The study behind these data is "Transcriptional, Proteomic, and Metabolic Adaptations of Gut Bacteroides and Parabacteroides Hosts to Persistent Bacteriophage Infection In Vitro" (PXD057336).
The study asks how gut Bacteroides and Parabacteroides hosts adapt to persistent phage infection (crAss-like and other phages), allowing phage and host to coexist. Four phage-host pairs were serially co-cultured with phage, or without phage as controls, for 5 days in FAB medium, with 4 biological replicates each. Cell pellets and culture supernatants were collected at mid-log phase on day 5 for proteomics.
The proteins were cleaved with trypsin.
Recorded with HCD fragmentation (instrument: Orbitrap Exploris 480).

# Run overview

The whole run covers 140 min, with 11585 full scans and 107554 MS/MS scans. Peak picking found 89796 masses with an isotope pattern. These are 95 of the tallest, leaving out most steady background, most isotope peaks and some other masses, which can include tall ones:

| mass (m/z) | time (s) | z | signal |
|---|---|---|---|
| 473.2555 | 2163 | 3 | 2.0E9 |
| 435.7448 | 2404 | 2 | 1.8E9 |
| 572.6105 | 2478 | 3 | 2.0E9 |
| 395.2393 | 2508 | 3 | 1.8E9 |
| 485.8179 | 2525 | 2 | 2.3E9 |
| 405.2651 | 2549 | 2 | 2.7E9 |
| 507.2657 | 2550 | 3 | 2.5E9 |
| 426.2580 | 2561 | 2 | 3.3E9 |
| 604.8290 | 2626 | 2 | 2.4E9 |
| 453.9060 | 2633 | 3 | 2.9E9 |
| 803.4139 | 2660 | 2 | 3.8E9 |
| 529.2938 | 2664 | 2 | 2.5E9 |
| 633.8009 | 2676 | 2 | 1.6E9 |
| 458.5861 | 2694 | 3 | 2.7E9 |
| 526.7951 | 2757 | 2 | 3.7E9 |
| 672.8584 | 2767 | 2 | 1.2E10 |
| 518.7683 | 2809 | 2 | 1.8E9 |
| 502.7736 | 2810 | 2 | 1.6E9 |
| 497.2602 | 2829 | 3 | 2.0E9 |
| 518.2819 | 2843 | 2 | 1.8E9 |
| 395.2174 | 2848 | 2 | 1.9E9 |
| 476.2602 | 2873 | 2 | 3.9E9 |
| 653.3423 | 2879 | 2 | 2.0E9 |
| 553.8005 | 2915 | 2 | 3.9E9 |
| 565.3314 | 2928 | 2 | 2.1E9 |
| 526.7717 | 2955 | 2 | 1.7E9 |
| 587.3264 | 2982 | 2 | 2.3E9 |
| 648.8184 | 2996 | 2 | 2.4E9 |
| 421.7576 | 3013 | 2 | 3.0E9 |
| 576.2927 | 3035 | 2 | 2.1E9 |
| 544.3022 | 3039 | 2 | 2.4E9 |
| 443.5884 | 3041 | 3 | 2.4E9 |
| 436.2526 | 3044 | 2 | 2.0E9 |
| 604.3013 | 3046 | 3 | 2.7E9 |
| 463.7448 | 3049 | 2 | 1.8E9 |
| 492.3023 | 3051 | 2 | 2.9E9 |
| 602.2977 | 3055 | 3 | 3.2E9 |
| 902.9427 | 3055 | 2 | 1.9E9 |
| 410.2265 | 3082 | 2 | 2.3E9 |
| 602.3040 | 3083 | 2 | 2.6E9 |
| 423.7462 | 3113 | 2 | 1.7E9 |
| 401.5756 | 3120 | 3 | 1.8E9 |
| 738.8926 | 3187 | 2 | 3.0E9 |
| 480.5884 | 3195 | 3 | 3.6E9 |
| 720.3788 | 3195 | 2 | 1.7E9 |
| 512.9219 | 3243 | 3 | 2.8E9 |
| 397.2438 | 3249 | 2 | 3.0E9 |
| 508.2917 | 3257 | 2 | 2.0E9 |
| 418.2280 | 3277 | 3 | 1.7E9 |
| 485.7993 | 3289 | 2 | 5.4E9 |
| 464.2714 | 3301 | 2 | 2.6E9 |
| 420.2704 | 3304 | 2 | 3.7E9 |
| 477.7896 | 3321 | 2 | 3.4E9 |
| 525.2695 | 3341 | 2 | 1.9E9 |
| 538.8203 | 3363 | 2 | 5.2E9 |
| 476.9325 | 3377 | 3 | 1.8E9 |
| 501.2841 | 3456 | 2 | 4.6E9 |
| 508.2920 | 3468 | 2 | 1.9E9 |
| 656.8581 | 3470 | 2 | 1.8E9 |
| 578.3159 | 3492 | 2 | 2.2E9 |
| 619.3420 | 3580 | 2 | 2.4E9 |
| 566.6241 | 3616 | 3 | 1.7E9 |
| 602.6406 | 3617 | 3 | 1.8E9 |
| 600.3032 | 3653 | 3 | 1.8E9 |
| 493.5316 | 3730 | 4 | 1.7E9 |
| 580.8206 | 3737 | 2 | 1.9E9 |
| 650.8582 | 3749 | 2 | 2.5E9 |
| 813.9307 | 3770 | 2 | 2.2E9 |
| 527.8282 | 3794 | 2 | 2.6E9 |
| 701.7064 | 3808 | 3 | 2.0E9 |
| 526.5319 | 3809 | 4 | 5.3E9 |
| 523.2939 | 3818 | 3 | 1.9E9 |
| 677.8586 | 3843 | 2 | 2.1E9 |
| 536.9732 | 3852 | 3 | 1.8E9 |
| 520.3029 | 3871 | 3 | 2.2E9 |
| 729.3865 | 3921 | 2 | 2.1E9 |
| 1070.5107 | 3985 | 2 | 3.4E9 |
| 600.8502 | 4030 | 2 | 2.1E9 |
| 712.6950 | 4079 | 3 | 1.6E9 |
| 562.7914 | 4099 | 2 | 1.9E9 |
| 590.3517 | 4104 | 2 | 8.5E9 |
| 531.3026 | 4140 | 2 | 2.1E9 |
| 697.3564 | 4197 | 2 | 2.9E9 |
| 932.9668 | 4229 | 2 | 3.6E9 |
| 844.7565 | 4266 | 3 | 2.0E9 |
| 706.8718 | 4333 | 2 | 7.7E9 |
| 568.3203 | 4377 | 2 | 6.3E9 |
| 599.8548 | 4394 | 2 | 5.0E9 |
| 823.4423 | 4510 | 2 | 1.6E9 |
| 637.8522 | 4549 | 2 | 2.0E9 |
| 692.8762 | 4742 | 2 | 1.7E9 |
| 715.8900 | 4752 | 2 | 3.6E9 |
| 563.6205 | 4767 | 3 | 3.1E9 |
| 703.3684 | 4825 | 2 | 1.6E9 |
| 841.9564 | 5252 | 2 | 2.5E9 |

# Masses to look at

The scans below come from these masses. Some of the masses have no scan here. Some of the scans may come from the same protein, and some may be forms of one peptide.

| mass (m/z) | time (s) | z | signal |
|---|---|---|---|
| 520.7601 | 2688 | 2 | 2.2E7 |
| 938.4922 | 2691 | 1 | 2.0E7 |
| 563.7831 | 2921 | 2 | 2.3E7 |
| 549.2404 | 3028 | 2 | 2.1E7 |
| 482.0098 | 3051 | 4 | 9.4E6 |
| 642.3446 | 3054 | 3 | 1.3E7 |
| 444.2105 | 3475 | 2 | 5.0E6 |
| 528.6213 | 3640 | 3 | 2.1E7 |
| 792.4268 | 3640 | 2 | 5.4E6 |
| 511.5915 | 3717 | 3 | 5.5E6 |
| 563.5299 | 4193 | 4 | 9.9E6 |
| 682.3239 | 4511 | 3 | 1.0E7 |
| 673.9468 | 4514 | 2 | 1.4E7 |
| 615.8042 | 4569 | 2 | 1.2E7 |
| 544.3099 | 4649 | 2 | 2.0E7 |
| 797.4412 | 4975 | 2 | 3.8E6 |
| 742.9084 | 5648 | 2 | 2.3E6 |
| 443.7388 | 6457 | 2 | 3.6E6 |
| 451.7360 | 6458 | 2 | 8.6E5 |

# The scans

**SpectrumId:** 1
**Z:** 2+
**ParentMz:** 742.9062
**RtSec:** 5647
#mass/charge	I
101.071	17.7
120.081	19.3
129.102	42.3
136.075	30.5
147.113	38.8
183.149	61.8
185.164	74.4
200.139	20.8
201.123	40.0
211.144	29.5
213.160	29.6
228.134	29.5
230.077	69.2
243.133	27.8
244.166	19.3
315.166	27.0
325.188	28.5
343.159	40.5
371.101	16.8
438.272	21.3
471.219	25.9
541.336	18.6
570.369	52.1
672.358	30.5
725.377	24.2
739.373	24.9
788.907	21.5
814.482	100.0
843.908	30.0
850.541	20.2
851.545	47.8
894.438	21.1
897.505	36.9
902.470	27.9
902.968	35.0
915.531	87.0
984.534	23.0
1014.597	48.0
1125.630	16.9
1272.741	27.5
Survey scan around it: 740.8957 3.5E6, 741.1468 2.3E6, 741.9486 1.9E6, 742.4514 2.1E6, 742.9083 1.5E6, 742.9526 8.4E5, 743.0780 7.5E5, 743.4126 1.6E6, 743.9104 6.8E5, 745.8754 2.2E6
Candidates:
1) DGGLQVTPFPVNIK | 99%
Labelled peaks:
m/z 101.071: imm(Q)
m/z 120.081: imm(F)
m/z 129.102: y1-H2O
m/z 147.113: y1
m/z 228.134: internal GGL
m/z 230.077: b3
m/z 315.166: a4
m/z 343.159: b4
m/z 471.219: b5
m/z 814.482: y7
m/z 915.531: y8
m/z 1014.597: y9
m/z 1125.630: y10-NH3

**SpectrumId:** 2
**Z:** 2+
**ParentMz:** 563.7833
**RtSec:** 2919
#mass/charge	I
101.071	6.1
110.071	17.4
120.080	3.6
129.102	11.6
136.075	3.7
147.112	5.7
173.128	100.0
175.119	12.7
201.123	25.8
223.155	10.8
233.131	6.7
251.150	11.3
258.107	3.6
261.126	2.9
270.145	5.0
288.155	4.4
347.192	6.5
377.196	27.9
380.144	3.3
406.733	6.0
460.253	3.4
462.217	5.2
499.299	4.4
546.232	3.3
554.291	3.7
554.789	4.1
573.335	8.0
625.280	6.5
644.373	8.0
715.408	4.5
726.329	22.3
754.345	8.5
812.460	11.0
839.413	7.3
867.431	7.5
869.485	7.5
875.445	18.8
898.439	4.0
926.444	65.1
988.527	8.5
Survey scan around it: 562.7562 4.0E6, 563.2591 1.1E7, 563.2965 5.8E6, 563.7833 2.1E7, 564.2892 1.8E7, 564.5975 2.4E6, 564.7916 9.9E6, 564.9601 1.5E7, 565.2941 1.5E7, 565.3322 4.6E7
Candidates:
1) TVSITYDAEK | 99%
Labelled peaks:
m/z 129.102: y1-H2O
m/z 136.075: imm(Y)
m/z 147.112: y1
m/z 173.128: a2
m/z 201.123: b2
m/z 270.145: b3-H2O
m/z 288.155: b3
m/z 347.192: y3
m/z 380.144: internal TYD
m/z 462.217: y4
m/z 625.280: y5
m/z 726.329: y6
m/z 839.413: y7
m/z 926.444: y8

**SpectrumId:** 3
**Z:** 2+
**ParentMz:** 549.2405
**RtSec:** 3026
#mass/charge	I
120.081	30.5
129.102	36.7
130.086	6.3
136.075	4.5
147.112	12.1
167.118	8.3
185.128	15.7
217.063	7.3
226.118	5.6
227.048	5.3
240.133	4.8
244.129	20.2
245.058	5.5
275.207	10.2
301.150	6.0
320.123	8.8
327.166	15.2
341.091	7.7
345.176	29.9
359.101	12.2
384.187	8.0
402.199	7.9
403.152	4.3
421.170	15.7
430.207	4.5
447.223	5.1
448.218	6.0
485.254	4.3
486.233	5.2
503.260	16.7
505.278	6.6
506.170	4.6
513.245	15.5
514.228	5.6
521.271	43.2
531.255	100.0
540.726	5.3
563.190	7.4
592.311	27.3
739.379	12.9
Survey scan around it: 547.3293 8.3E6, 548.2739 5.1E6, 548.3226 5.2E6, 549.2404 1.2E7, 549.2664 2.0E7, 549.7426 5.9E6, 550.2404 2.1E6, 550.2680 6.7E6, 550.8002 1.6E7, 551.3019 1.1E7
Candidates:
1) MEMNGPQYK | 50%
Labelled peaks:
m/z 129.102: y1-H2O
m/z 130.086: y1-NH3
m/z 136.075: imm(Y)
m/z 147.112: y1
m/z 506.170: b4
m/z 540.726: precursor-NH3^2
m/z 563.190: b5
m/z 592.311: y5

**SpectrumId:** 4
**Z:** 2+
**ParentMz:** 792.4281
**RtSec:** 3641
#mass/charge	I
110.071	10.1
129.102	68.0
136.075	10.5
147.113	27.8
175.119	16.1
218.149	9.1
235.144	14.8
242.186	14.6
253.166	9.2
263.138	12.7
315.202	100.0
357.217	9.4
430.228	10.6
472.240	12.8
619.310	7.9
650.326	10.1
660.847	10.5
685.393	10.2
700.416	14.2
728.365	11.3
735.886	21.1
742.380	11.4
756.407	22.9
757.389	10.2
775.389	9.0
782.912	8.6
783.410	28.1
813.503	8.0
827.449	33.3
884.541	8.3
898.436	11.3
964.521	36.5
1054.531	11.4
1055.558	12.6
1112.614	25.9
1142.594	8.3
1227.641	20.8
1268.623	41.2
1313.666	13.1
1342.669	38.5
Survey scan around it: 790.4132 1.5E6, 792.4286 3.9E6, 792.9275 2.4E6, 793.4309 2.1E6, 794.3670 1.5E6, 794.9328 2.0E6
Candidates:
1) LKDN[+0.9840]GGNAINLNALR | 99%
Labelled peaks:
m/z 175.119: y1
m/z 242.186: b2
m/z 357.217: b3
m/z 472.240: b4
m/z 700.416: y6
m/z 735.886: y14^2
m/z 1112.614: y11
m/z 1227.641: y12
m/z 1342.669: y13

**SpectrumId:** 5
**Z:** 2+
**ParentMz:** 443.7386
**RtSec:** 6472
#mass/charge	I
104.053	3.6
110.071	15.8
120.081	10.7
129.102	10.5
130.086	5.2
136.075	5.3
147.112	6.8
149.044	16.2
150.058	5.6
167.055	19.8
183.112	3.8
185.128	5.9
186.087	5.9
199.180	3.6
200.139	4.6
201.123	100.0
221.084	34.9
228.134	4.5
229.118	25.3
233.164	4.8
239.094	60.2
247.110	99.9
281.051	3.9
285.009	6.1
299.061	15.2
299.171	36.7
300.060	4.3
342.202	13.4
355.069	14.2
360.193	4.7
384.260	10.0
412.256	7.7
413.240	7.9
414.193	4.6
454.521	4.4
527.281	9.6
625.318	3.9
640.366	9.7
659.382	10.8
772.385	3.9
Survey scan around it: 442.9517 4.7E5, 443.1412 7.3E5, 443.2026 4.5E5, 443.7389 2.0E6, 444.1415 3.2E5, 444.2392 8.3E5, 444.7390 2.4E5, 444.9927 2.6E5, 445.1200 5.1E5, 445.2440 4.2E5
Candidates:
1) DIIANLPM | 99%
Labelled peaks:
m/z 104.053: imm(M)
m/z 150.058: y1
m/z 185.128: internal IA
m/z 186.087: internal AN
m/z 200.139: internal NL-CO
m/z 201.123: a2
m/z 228.134: internal NL
m/z 229.118: b2
m/z 247.110: y2
m/z 299.171: internal IAN
m/z 342.202: b3
m/z 360.193: y3
m/z 412.256: internal IIAN
m/z 413.240: b4
m/z 527.281: b5
m/z 640.366: b6

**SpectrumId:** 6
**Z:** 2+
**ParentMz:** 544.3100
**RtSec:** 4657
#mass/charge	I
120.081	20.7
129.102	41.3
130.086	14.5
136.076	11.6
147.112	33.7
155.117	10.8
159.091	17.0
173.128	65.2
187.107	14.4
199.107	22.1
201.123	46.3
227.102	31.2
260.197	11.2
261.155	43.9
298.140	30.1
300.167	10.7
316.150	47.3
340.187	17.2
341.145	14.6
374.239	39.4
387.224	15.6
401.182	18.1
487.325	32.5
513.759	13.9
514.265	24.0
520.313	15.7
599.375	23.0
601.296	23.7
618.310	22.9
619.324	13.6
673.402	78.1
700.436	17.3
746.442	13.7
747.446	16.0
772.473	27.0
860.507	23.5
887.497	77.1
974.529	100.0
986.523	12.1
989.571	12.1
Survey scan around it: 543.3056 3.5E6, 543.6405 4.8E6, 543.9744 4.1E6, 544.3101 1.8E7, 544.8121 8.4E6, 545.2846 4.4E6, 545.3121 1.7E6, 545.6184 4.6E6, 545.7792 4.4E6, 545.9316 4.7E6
Candidates:
1) LSDVWLLNK | 99%
Labelled peaks:
m/z 129.102: y1-H2O
m/z 130.086: y1-NH3
m/z 147.112: y1
m/z 159.091: imm(W)
m/z 173.128: a2
m/z 201.123: b2
m/z 261.155: y2
m/z 298.140: b3-H2O
m/z 300.167: internal WL
m/z 316.150: b3
m/z 374.239: y3
m/z 401.182: internal DVW
m/z 487.325: y4
m/z 514.265: internal DVWL
m/z 601.296: b5
m/z 673.402: y5
m/z 772.473: y6
m/z 887.497: y7
m/z 974.529: y8

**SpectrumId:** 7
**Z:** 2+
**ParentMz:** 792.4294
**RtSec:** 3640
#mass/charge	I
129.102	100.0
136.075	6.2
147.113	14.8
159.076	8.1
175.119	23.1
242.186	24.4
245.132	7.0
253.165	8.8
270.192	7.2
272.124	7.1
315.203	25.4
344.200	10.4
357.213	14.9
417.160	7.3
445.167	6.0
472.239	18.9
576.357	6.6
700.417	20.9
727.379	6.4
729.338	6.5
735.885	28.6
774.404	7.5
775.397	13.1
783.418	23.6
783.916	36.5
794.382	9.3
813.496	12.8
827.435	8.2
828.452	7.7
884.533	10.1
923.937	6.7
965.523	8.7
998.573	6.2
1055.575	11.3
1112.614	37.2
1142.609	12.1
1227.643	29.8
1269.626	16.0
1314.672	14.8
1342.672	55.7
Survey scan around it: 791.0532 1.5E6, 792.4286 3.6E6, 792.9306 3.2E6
Candidates:
1) LKDNGGNAINLDALR | 90%
Labelled peaks:
m/z 175.119: y1
m/z 242.186: b2
m/z 270.192: y2-H2O
m/z 357.213: b3
m/z 727.379: y14-NH3^2
m/z 735.885: y14^2
m/z 783.418: precursor-H2O^2
m/z 783.916: precursor-NH3^2
m/z 1227.643: y12
m/z 1342.672: y13

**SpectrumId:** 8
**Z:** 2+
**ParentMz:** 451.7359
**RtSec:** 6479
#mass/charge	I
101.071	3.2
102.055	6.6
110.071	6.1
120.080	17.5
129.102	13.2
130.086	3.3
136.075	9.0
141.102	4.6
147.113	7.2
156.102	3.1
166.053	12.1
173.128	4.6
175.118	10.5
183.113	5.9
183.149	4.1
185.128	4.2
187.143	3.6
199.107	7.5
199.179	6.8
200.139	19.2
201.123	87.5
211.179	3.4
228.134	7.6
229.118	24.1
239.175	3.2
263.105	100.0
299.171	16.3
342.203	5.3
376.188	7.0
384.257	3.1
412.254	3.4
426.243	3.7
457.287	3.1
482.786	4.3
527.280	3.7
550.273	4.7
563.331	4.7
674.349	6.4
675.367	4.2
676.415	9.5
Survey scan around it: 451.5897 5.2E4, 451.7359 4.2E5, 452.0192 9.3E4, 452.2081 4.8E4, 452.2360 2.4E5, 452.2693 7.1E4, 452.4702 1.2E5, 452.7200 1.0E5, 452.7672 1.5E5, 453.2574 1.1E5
Against scan 5, the neutral mass is about 15.99 Da heavier. Shared peaks include scan 5's b2, b3 and b5. Shifted by that mass: scan 5's y1 to 166.053, y2 to 263.105, y3 to 376.188.
Candidates:
1) DIIANLPM[+15.9949] | 99%
Labelled peaks:
m/z 102.055: y1-CH4SO
m/z 166.053: y1
m/z 185.128: internal IA
m/z 199.107: y2-CH4SO
m/z 200.139: internal NL-CO
m/z 201.123: a2
m/z 228.134: internal NL
m/z 229.118: b2
m/z 263.105: y2
m/z 299.171: internal IAN
m/z 342.203: b3
m/z 376.188: y3
m/z 412.254: internal IIAN
m/z 527.280: b5
m/z 674.349: y6

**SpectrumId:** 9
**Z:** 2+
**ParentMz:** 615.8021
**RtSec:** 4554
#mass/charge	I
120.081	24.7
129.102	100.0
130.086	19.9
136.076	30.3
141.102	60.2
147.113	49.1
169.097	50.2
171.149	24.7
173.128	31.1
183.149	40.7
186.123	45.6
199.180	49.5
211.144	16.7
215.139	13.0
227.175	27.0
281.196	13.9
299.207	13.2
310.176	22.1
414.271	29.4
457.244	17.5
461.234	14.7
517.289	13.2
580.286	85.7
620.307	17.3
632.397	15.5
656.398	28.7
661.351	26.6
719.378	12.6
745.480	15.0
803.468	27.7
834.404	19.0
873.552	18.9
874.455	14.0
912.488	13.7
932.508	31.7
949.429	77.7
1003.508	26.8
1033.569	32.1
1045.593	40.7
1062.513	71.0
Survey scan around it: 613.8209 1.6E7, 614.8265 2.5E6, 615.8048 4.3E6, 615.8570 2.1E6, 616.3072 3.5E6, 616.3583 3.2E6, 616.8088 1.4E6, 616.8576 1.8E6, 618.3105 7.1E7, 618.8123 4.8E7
Candidates:
1) APLDDVYFYK | 99%
Labelled peaks:
m/z 120.081: imm(F)
m/z 129.102: y1-H2O
m/z 130.086: y1-NH3
m/z 136.076: imm(Y)
m/z 141.102: a2
m/z 147.113: y1
m/z 169.097: b2
m/z 183.149: internal PL-CO
m/z 211.144: internal PL
m/z 310.176: y2
m/z 457.244: y3
m/z 580.286: y9^2
m/z 620.307: y4
m/z 719.378: y5
m/z 834.404: y6
m/z 949.429: y7
m/z 1062.513: y8

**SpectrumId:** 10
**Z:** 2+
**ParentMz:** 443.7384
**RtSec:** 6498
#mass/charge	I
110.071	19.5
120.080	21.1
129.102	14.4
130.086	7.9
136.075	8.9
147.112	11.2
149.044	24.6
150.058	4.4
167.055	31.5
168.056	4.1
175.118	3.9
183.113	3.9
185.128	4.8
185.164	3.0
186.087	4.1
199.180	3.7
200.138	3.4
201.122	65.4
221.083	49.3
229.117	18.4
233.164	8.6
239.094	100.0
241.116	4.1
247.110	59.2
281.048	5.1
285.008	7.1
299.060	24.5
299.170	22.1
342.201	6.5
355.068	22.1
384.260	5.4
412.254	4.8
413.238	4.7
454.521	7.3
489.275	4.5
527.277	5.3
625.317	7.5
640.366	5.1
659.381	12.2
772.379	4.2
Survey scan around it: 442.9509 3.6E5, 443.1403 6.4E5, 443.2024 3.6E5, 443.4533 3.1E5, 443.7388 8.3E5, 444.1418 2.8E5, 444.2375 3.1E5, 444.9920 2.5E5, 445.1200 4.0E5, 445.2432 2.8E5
The same precursor as scan 5 and at about the same time. Shared peaks include scan 5's b2, b3, b4, b5, b6, y1 and y2.
Candidates:
1) DIIANLPM | 99%
Labelled peaks:
m/z 150.058: y1
m/z 201.122: a2
m/z 229.117: b2
m/z 247.110: y2
m/z 299.170: internal IAN
m/z 342.201: b3
m/z 412.254: internal IIAN
m/z 413.238: b4
m/z 527.277: b5
m/z 640.366: b6

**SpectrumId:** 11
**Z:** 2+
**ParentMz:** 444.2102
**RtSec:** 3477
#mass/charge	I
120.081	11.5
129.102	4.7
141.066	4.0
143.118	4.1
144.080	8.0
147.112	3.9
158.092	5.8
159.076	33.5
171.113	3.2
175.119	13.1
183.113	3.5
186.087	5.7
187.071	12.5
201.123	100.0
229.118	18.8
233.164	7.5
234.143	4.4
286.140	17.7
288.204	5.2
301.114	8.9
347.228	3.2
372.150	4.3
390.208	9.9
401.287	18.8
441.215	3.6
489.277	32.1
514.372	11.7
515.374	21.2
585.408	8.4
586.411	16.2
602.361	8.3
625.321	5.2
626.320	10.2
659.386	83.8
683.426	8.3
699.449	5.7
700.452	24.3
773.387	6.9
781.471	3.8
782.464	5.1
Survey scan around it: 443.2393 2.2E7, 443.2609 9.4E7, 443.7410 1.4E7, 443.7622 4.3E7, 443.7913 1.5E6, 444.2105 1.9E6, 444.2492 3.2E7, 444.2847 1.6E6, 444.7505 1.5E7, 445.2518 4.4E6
Candidates:
1) DIFYDSK | 85%
Labelled peaks:
m/z 120.081: imm(F)
m/z 129.102: y1-H2O
m/z 147.112: y1
m/z 201.123: a2
m/z 229.118: b2
m/z 234.143: y2
Probable co-eluting peptide: DANAIIIR (2+, m/z 443.26): y1 175.119, b2 187.071, y2 288.204, b3 301.114, b4 372.150, y3 401.287, y4 514.372, y5 585.408, y6 699.449

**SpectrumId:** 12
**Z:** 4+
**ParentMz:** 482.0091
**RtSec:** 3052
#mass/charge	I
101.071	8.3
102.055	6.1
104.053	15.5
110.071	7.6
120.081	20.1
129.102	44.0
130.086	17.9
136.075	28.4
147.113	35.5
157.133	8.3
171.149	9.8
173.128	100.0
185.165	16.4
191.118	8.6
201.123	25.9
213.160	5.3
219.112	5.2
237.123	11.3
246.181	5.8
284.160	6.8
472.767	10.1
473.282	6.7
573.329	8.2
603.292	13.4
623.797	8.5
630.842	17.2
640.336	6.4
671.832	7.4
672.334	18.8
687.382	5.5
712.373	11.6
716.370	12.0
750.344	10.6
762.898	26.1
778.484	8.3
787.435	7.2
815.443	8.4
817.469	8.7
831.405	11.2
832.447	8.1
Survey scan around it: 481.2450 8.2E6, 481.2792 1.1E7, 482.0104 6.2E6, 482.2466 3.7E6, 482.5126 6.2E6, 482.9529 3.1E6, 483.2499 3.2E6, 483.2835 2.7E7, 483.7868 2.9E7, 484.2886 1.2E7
Candidates:
1) TVSITYDAEKTNVDKLK | 99%
Labelled peaks:
m/z 102.055: imm(E)
m/z 129.102: y1-H2O
m/z 130.086: y1-NH3
m/z 136.075: imm(Y)
m/z 147.113: y1
m/z 173.128: a2
m/z 201.123: b2
m/z 573.329: y10^2
m/z 630.842: y11^2
m/z 712.373: y12^2
m/z 762.898: y13^2
m/z 817.469: y7

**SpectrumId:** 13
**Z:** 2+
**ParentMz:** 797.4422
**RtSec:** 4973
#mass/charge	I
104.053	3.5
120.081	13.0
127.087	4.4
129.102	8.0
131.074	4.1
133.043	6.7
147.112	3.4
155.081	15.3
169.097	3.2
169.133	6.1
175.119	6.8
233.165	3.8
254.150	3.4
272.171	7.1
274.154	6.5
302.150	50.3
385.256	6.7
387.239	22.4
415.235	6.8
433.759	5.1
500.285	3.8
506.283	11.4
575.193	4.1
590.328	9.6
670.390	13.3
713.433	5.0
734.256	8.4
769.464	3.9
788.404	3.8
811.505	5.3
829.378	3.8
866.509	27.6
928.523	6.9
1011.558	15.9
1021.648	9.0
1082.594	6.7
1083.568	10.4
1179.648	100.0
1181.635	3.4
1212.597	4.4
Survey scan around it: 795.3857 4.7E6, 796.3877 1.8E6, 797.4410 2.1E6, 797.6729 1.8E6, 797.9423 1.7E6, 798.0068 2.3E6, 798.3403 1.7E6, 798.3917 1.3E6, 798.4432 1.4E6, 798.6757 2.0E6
Candidates:
1) GPFIPAPSNPILSQR | 99%
Labelled peaks:
m/z 120.081: imm(F)
m/z 127.087: a2
m/z 155.081: b2
m/z 169.097: internal PA
m/z 175.119: y1
m/z 274.154: a3
m/z 302.150: b3
m/z 387.239: a4
m/z 415.235: b4
m/z 506.283: y9^2
m/z 590.328: y11^2
m/z 713.433: y6
m/z 1011.558: y9
m/z 1082.594: y10
m/z 1179.648: y11
Probable co-eluting peptide: C[+57.0215]LDC[+57.0215]ANPGC[+57.0215]MEGC[+57.0215]PVGIDIPR (3+, m/z 797.67): y2 272.171, y3 385.256, y4 500.285, y6 670.390, b6 734.256, y8 866.509, y10 1083.568, y11 1212.597

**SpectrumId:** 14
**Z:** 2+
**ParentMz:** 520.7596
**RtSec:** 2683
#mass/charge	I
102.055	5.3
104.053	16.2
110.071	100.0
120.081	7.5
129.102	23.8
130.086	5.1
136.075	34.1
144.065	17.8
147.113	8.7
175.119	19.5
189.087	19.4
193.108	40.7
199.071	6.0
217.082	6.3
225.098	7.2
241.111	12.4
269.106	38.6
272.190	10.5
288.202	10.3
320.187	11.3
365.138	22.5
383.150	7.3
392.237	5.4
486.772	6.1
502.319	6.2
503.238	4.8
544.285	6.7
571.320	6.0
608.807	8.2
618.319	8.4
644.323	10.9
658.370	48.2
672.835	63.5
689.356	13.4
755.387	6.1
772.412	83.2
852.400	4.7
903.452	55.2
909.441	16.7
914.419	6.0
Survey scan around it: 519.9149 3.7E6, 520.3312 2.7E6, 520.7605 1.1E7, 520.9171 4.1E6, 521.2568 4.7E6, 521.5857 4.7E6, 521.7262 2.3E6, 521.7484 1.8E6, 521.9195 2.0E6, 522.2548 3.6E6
Candidates:
1) HMNPLLC[+57.0215]R | 99%
Labelled peaks:
m/z 104.053: imm(M)
m/z 110.071: imm(H)
m/z 175.119: y1
m/z 241.111: a2
m/z 269.106: b2
m/z 365.138: b3-H2O
m/z 383.150: b3
m/z 544.285: y4-NH3
m/z 658.370: y5
m/z 755.387: y6-NH3
m/z 772.412: y6
m/z 903.452: y7

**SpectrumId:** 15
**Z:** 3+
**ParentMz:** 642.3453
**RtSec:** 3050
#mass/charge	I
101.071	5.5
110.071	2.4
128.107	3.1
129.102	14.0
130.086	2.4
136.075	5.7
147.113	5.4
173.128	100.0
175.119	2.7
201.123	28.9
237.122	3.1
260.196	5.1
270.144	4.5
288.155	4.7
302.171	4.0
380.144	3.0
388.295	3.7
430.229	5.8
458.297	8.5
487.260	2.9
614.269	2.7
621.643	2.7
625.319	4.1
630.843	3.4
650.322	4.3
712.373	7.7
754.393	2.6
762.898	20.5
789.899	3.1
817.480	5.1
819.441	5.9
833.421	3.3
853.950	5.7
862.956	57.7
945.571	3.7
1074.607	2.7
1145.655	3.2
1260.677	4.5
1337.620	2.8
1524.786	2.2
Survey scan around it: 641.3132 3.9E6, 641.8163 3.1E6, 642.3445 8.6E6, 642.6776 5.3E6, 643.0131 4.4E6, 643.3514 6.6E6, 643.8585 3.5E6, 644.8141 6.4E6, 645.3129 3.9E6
Same neutral mass as scan 12, at another charge and at about the same time. Recurring here: scan 12's b2, y1, y7, y11^2, y12^2 and y13^2.
Candidates:
1) TVSITYDAEKTNVDKLK | 99%
Labelled peaks:
m/z 129.102: y1-H2O
m/z 130.086: y1-NH3
m/z 136.075: imm(Y)
m/z 147.113: y1
m/z 173.128: a2
m/z 201.123: b2
m/z 260.196: y2
m/z 270.144: b3-H2O
m/z 288.155: b3
m/z 302.171: internal SIT
m/z 380.144: internal TYD
m/z 388.295: y3
m/z 430.229: internal AEKT
m/z 630.843: y11^2
m/z 712.373: y12^2
m/z 762.898: y13^2
m/z 817.480: y7
m/z 819.441: y14^2
m/z 833.421: b15^2
m/z 853.950: y15-H2O^2
m/z 862.956: y15^2
m/z 945.571: y8
m/z 1074.607: y9
m/z 1145.655: y10
m/z 1260.677: y11
m/z 1524.786: y13

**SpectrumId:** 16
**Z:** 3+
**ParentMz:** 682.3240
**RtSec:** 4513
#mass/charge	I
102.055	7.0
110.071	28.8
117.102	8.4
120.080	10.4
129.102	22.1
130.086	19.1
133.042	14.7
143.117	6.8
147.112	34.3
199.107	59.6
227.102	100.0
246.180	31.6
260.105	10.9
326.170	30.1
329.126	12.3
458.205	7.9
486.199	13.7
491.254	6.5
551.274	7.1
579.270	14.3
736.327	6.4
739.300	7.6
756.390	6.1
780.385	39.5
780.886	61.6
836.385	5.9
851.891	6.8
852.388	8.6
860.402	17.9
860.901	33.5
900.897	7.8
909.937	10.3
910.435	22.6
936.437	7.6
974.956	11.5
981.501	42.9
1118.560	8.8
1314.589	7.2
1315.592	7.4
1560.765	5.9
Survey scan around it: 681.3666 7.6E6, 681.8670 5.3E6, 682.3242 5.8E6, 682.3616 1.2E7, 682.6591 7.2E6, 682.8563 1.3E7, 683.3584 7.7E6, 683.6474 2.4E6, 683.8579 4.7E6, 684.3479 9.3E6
Candidates: no reliable match

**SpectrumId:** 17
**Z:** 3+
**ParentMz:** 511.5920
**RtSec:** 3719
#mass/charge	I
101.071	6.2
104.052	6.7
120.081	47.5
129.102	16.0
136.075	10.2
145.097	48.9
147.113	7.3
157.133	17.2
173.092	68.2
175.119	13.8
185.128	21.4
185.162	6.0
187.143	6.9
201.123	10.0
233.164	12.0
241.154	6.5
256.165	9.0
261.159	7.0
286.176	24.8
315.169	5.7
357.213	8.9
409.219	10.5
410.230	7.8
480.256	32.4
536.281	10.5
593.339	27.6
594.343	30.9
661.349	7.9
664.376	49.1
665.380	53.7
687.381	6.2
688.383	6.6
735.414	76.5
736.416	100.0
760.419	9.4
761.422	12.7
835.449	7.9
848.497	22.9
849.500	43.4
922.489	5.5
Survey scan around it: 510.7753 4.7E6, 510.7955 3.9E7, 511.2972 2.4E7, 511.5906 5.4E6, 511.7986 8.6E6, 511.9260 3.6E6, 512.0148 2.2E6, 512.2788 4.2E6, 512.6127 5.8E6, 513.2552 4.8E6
Candidates:
1) FNYEVEFVKETK | 60%
2) TIGLAC[+57.0215]DHAGFELK isolated at M+1 | 10%
More than one peptide fits the precursor and some of the fragments.
Labelled peaks (top candidate):
m/z 120.081: imm(F)
m/z 129.102: y1-H2O
m/z 136.075: imm(Y)
m/z 147.113: y1
Probable co-eluting peptide: TAIAALAAYR (2+, m/z 510.79): b2 173.092, y1 175.119, b3 286.176, b4 357.213, y3 409.219, y4 480.256, y5 593.339, y6 664.376, y7 735.414, y8 848.497

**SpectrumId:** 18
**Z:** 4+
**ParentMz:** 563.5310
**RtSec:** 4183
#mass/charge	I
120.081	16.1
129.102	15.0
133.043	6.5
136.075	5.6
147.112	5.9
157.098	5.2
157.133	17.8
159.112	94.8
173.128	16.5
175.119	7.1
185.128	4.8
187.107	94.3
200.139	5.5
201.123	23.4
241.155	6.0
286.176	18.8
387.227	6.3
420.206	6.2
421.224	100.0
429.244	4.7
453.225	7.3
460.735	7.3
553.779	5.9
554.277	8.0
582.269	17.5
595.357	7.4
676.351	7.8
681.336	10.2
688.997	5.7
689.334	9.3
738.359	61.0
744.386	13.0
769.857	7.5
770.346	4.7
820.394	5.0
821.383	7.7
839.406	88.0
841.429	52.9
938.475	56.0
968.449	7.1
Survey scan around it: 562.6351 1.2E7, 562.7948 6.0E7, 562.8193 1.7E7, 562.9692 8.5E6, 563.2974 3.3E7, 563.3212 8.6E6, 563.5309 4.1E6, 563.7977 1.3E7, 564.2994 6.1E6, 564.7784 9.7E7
Candidates: not identified
Part of the spectrum fits: SVVTGVEMFR (2+, m/z 562.79): y1 175.119, b2 187.107, b3 286.176, b4 387.227, y3 453.225, y4 582.269, y5 681.336, y6 738.359, y7 839.406, y8 938.475

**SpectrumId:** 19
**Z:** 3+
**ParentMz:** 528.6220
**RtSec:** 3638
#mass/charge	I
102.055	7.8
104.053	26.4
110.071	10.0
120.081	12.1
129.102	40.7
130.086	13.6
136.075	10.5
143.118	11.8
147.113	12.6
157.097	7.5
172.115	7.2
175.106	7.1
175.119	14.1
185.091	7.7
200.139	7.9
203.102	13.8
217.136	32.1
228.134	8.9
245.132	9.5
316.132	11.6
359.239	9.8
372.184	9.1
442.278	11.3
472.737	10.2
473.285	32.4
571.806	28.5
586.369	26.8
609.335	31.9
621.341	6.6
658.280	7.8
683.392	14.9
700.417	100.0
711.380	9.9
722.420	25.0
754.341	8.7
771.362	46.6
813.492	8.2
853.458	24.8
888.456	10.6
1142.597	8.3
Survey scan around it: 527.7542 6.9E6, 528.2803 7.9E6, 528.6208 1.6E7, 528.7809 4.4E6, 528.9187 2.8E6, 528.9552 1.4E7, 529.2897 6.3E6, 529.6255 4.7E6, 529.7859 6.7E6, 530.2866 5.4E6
Candidates:
1) LKDN[+0.9840]GGNAINLNALR | 75%
2) LKDNGGN[+0.9840]AINLNALR | 5%
Too few site-determining ions to place the modification firmly.
Labelled peaks (top candidate):
m/z 175.119: y1
m/z 359.239: y3
m/z 473.285: y4
m/z 586.369: y5
m/z 683.392: y6-NH3
m/z 700.417: y6
m/z 754.341: b8-NH3
m/z 771.362: b8
m/z 813.492: y7

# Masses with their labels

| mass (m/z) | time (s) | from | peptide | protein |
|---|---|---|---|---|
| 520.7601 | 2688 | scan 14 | HMNPLLC[+57.0215]R | Uncharacterized protein (A0A4Q5HB84) |
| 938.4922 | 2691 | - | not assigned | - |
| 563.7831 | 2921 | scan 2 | TVSITYDAEK | Cation transporter (A0A3E4KRF0) |
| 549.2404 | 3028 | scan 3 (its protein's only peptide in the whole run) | MEMNGPQYK (uncertain) | Translocation and assembly module TamB C-terminal domain-containing protein (Q8A161), if the peptide is right (rests on one peptide) |
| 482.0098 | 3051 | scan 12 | TVSITYDAEKTNVDKLK | Cation transporter (A0A3E4KRF0) |
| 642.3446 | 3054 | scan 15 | TVSITYDAEKTNVDKLK | Cation transporter (A0A3E4KRF0) |
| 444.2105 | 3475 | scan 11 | DIFYDSK | Uncharacterized protein (A0A4Q5HB84) |
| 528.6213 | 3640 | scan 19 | LKDN[+0.9840]GGNAINLNALR (uncertain) | Uncharacterized protein (A0A4Q5HB84), if the peptide is right |
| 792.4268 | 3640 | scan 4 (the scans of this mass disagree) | LKDN[+0.9840]GGNAINLNALR | Uncharacterized protein (A0A4Q5HB84) |
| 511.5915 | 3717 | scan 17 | FNYEVEFVKETK (uncertain) | Cation transporter (A0A3E4KRF0), if the peptide is right |
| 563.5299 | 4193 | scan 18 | not assigned | - |
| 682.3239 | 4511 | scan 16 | not assigned | - |
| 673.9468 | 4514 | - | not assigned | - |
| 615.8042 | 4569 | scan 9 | APLDDVYFYK | Uncharacterized protein (A0A4Q5HB84) |
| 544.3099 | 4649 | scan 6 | LSDVWLLNK | Uncharacterized protein (A0A4Q5HB84) |
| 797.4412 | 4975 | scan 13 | GPFIPAPSNPILSQR | Beta-xylanase (A0A6N2X8R5) |
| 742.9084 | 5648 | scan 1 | DGGLQVTPFPVNIK | Beta-xylanase (A0A6N2X8R5) |
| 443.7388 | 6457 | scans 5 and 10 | DIIANLPM | Uncharacterized protein (A0A4Q5HB84) |
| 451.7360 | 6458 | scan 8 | DIIANLPM[+15.9949] | Uncharacterized protein (A0A4Q5HB84) |

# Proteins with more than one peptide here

- Scans 1 and 13: 2 peptides of Beta-xylanase (BILFYP9_04406, A0A6N2X8R5, Bacteroides intestinalis). These scans cover residues 289-303 and 427-440 of its 919 residues.
- Scans 2, 12 and 15: 2 peptides of Cation transporter (DWX27_00895, A0A3E4KRF0, Bacteroides intestinalis). These scans cover residues 65-81 of its 103 residues. Scan 17 may belong here too.
- Scans 4, 5, 6, 7, 8, 9, 10, 11 and 14: 7 peptides of Uncharacterized protein (EAJ06_19160, A0A4Q5HB84, Bacteroides intestinalis). These scans cover residues 121-129, 133-142, 302-308, 442-449, 478-492 and 592-599 of its 599 residues. 1 of the peptides could also come from a close relative. Scan 19 may belong here too.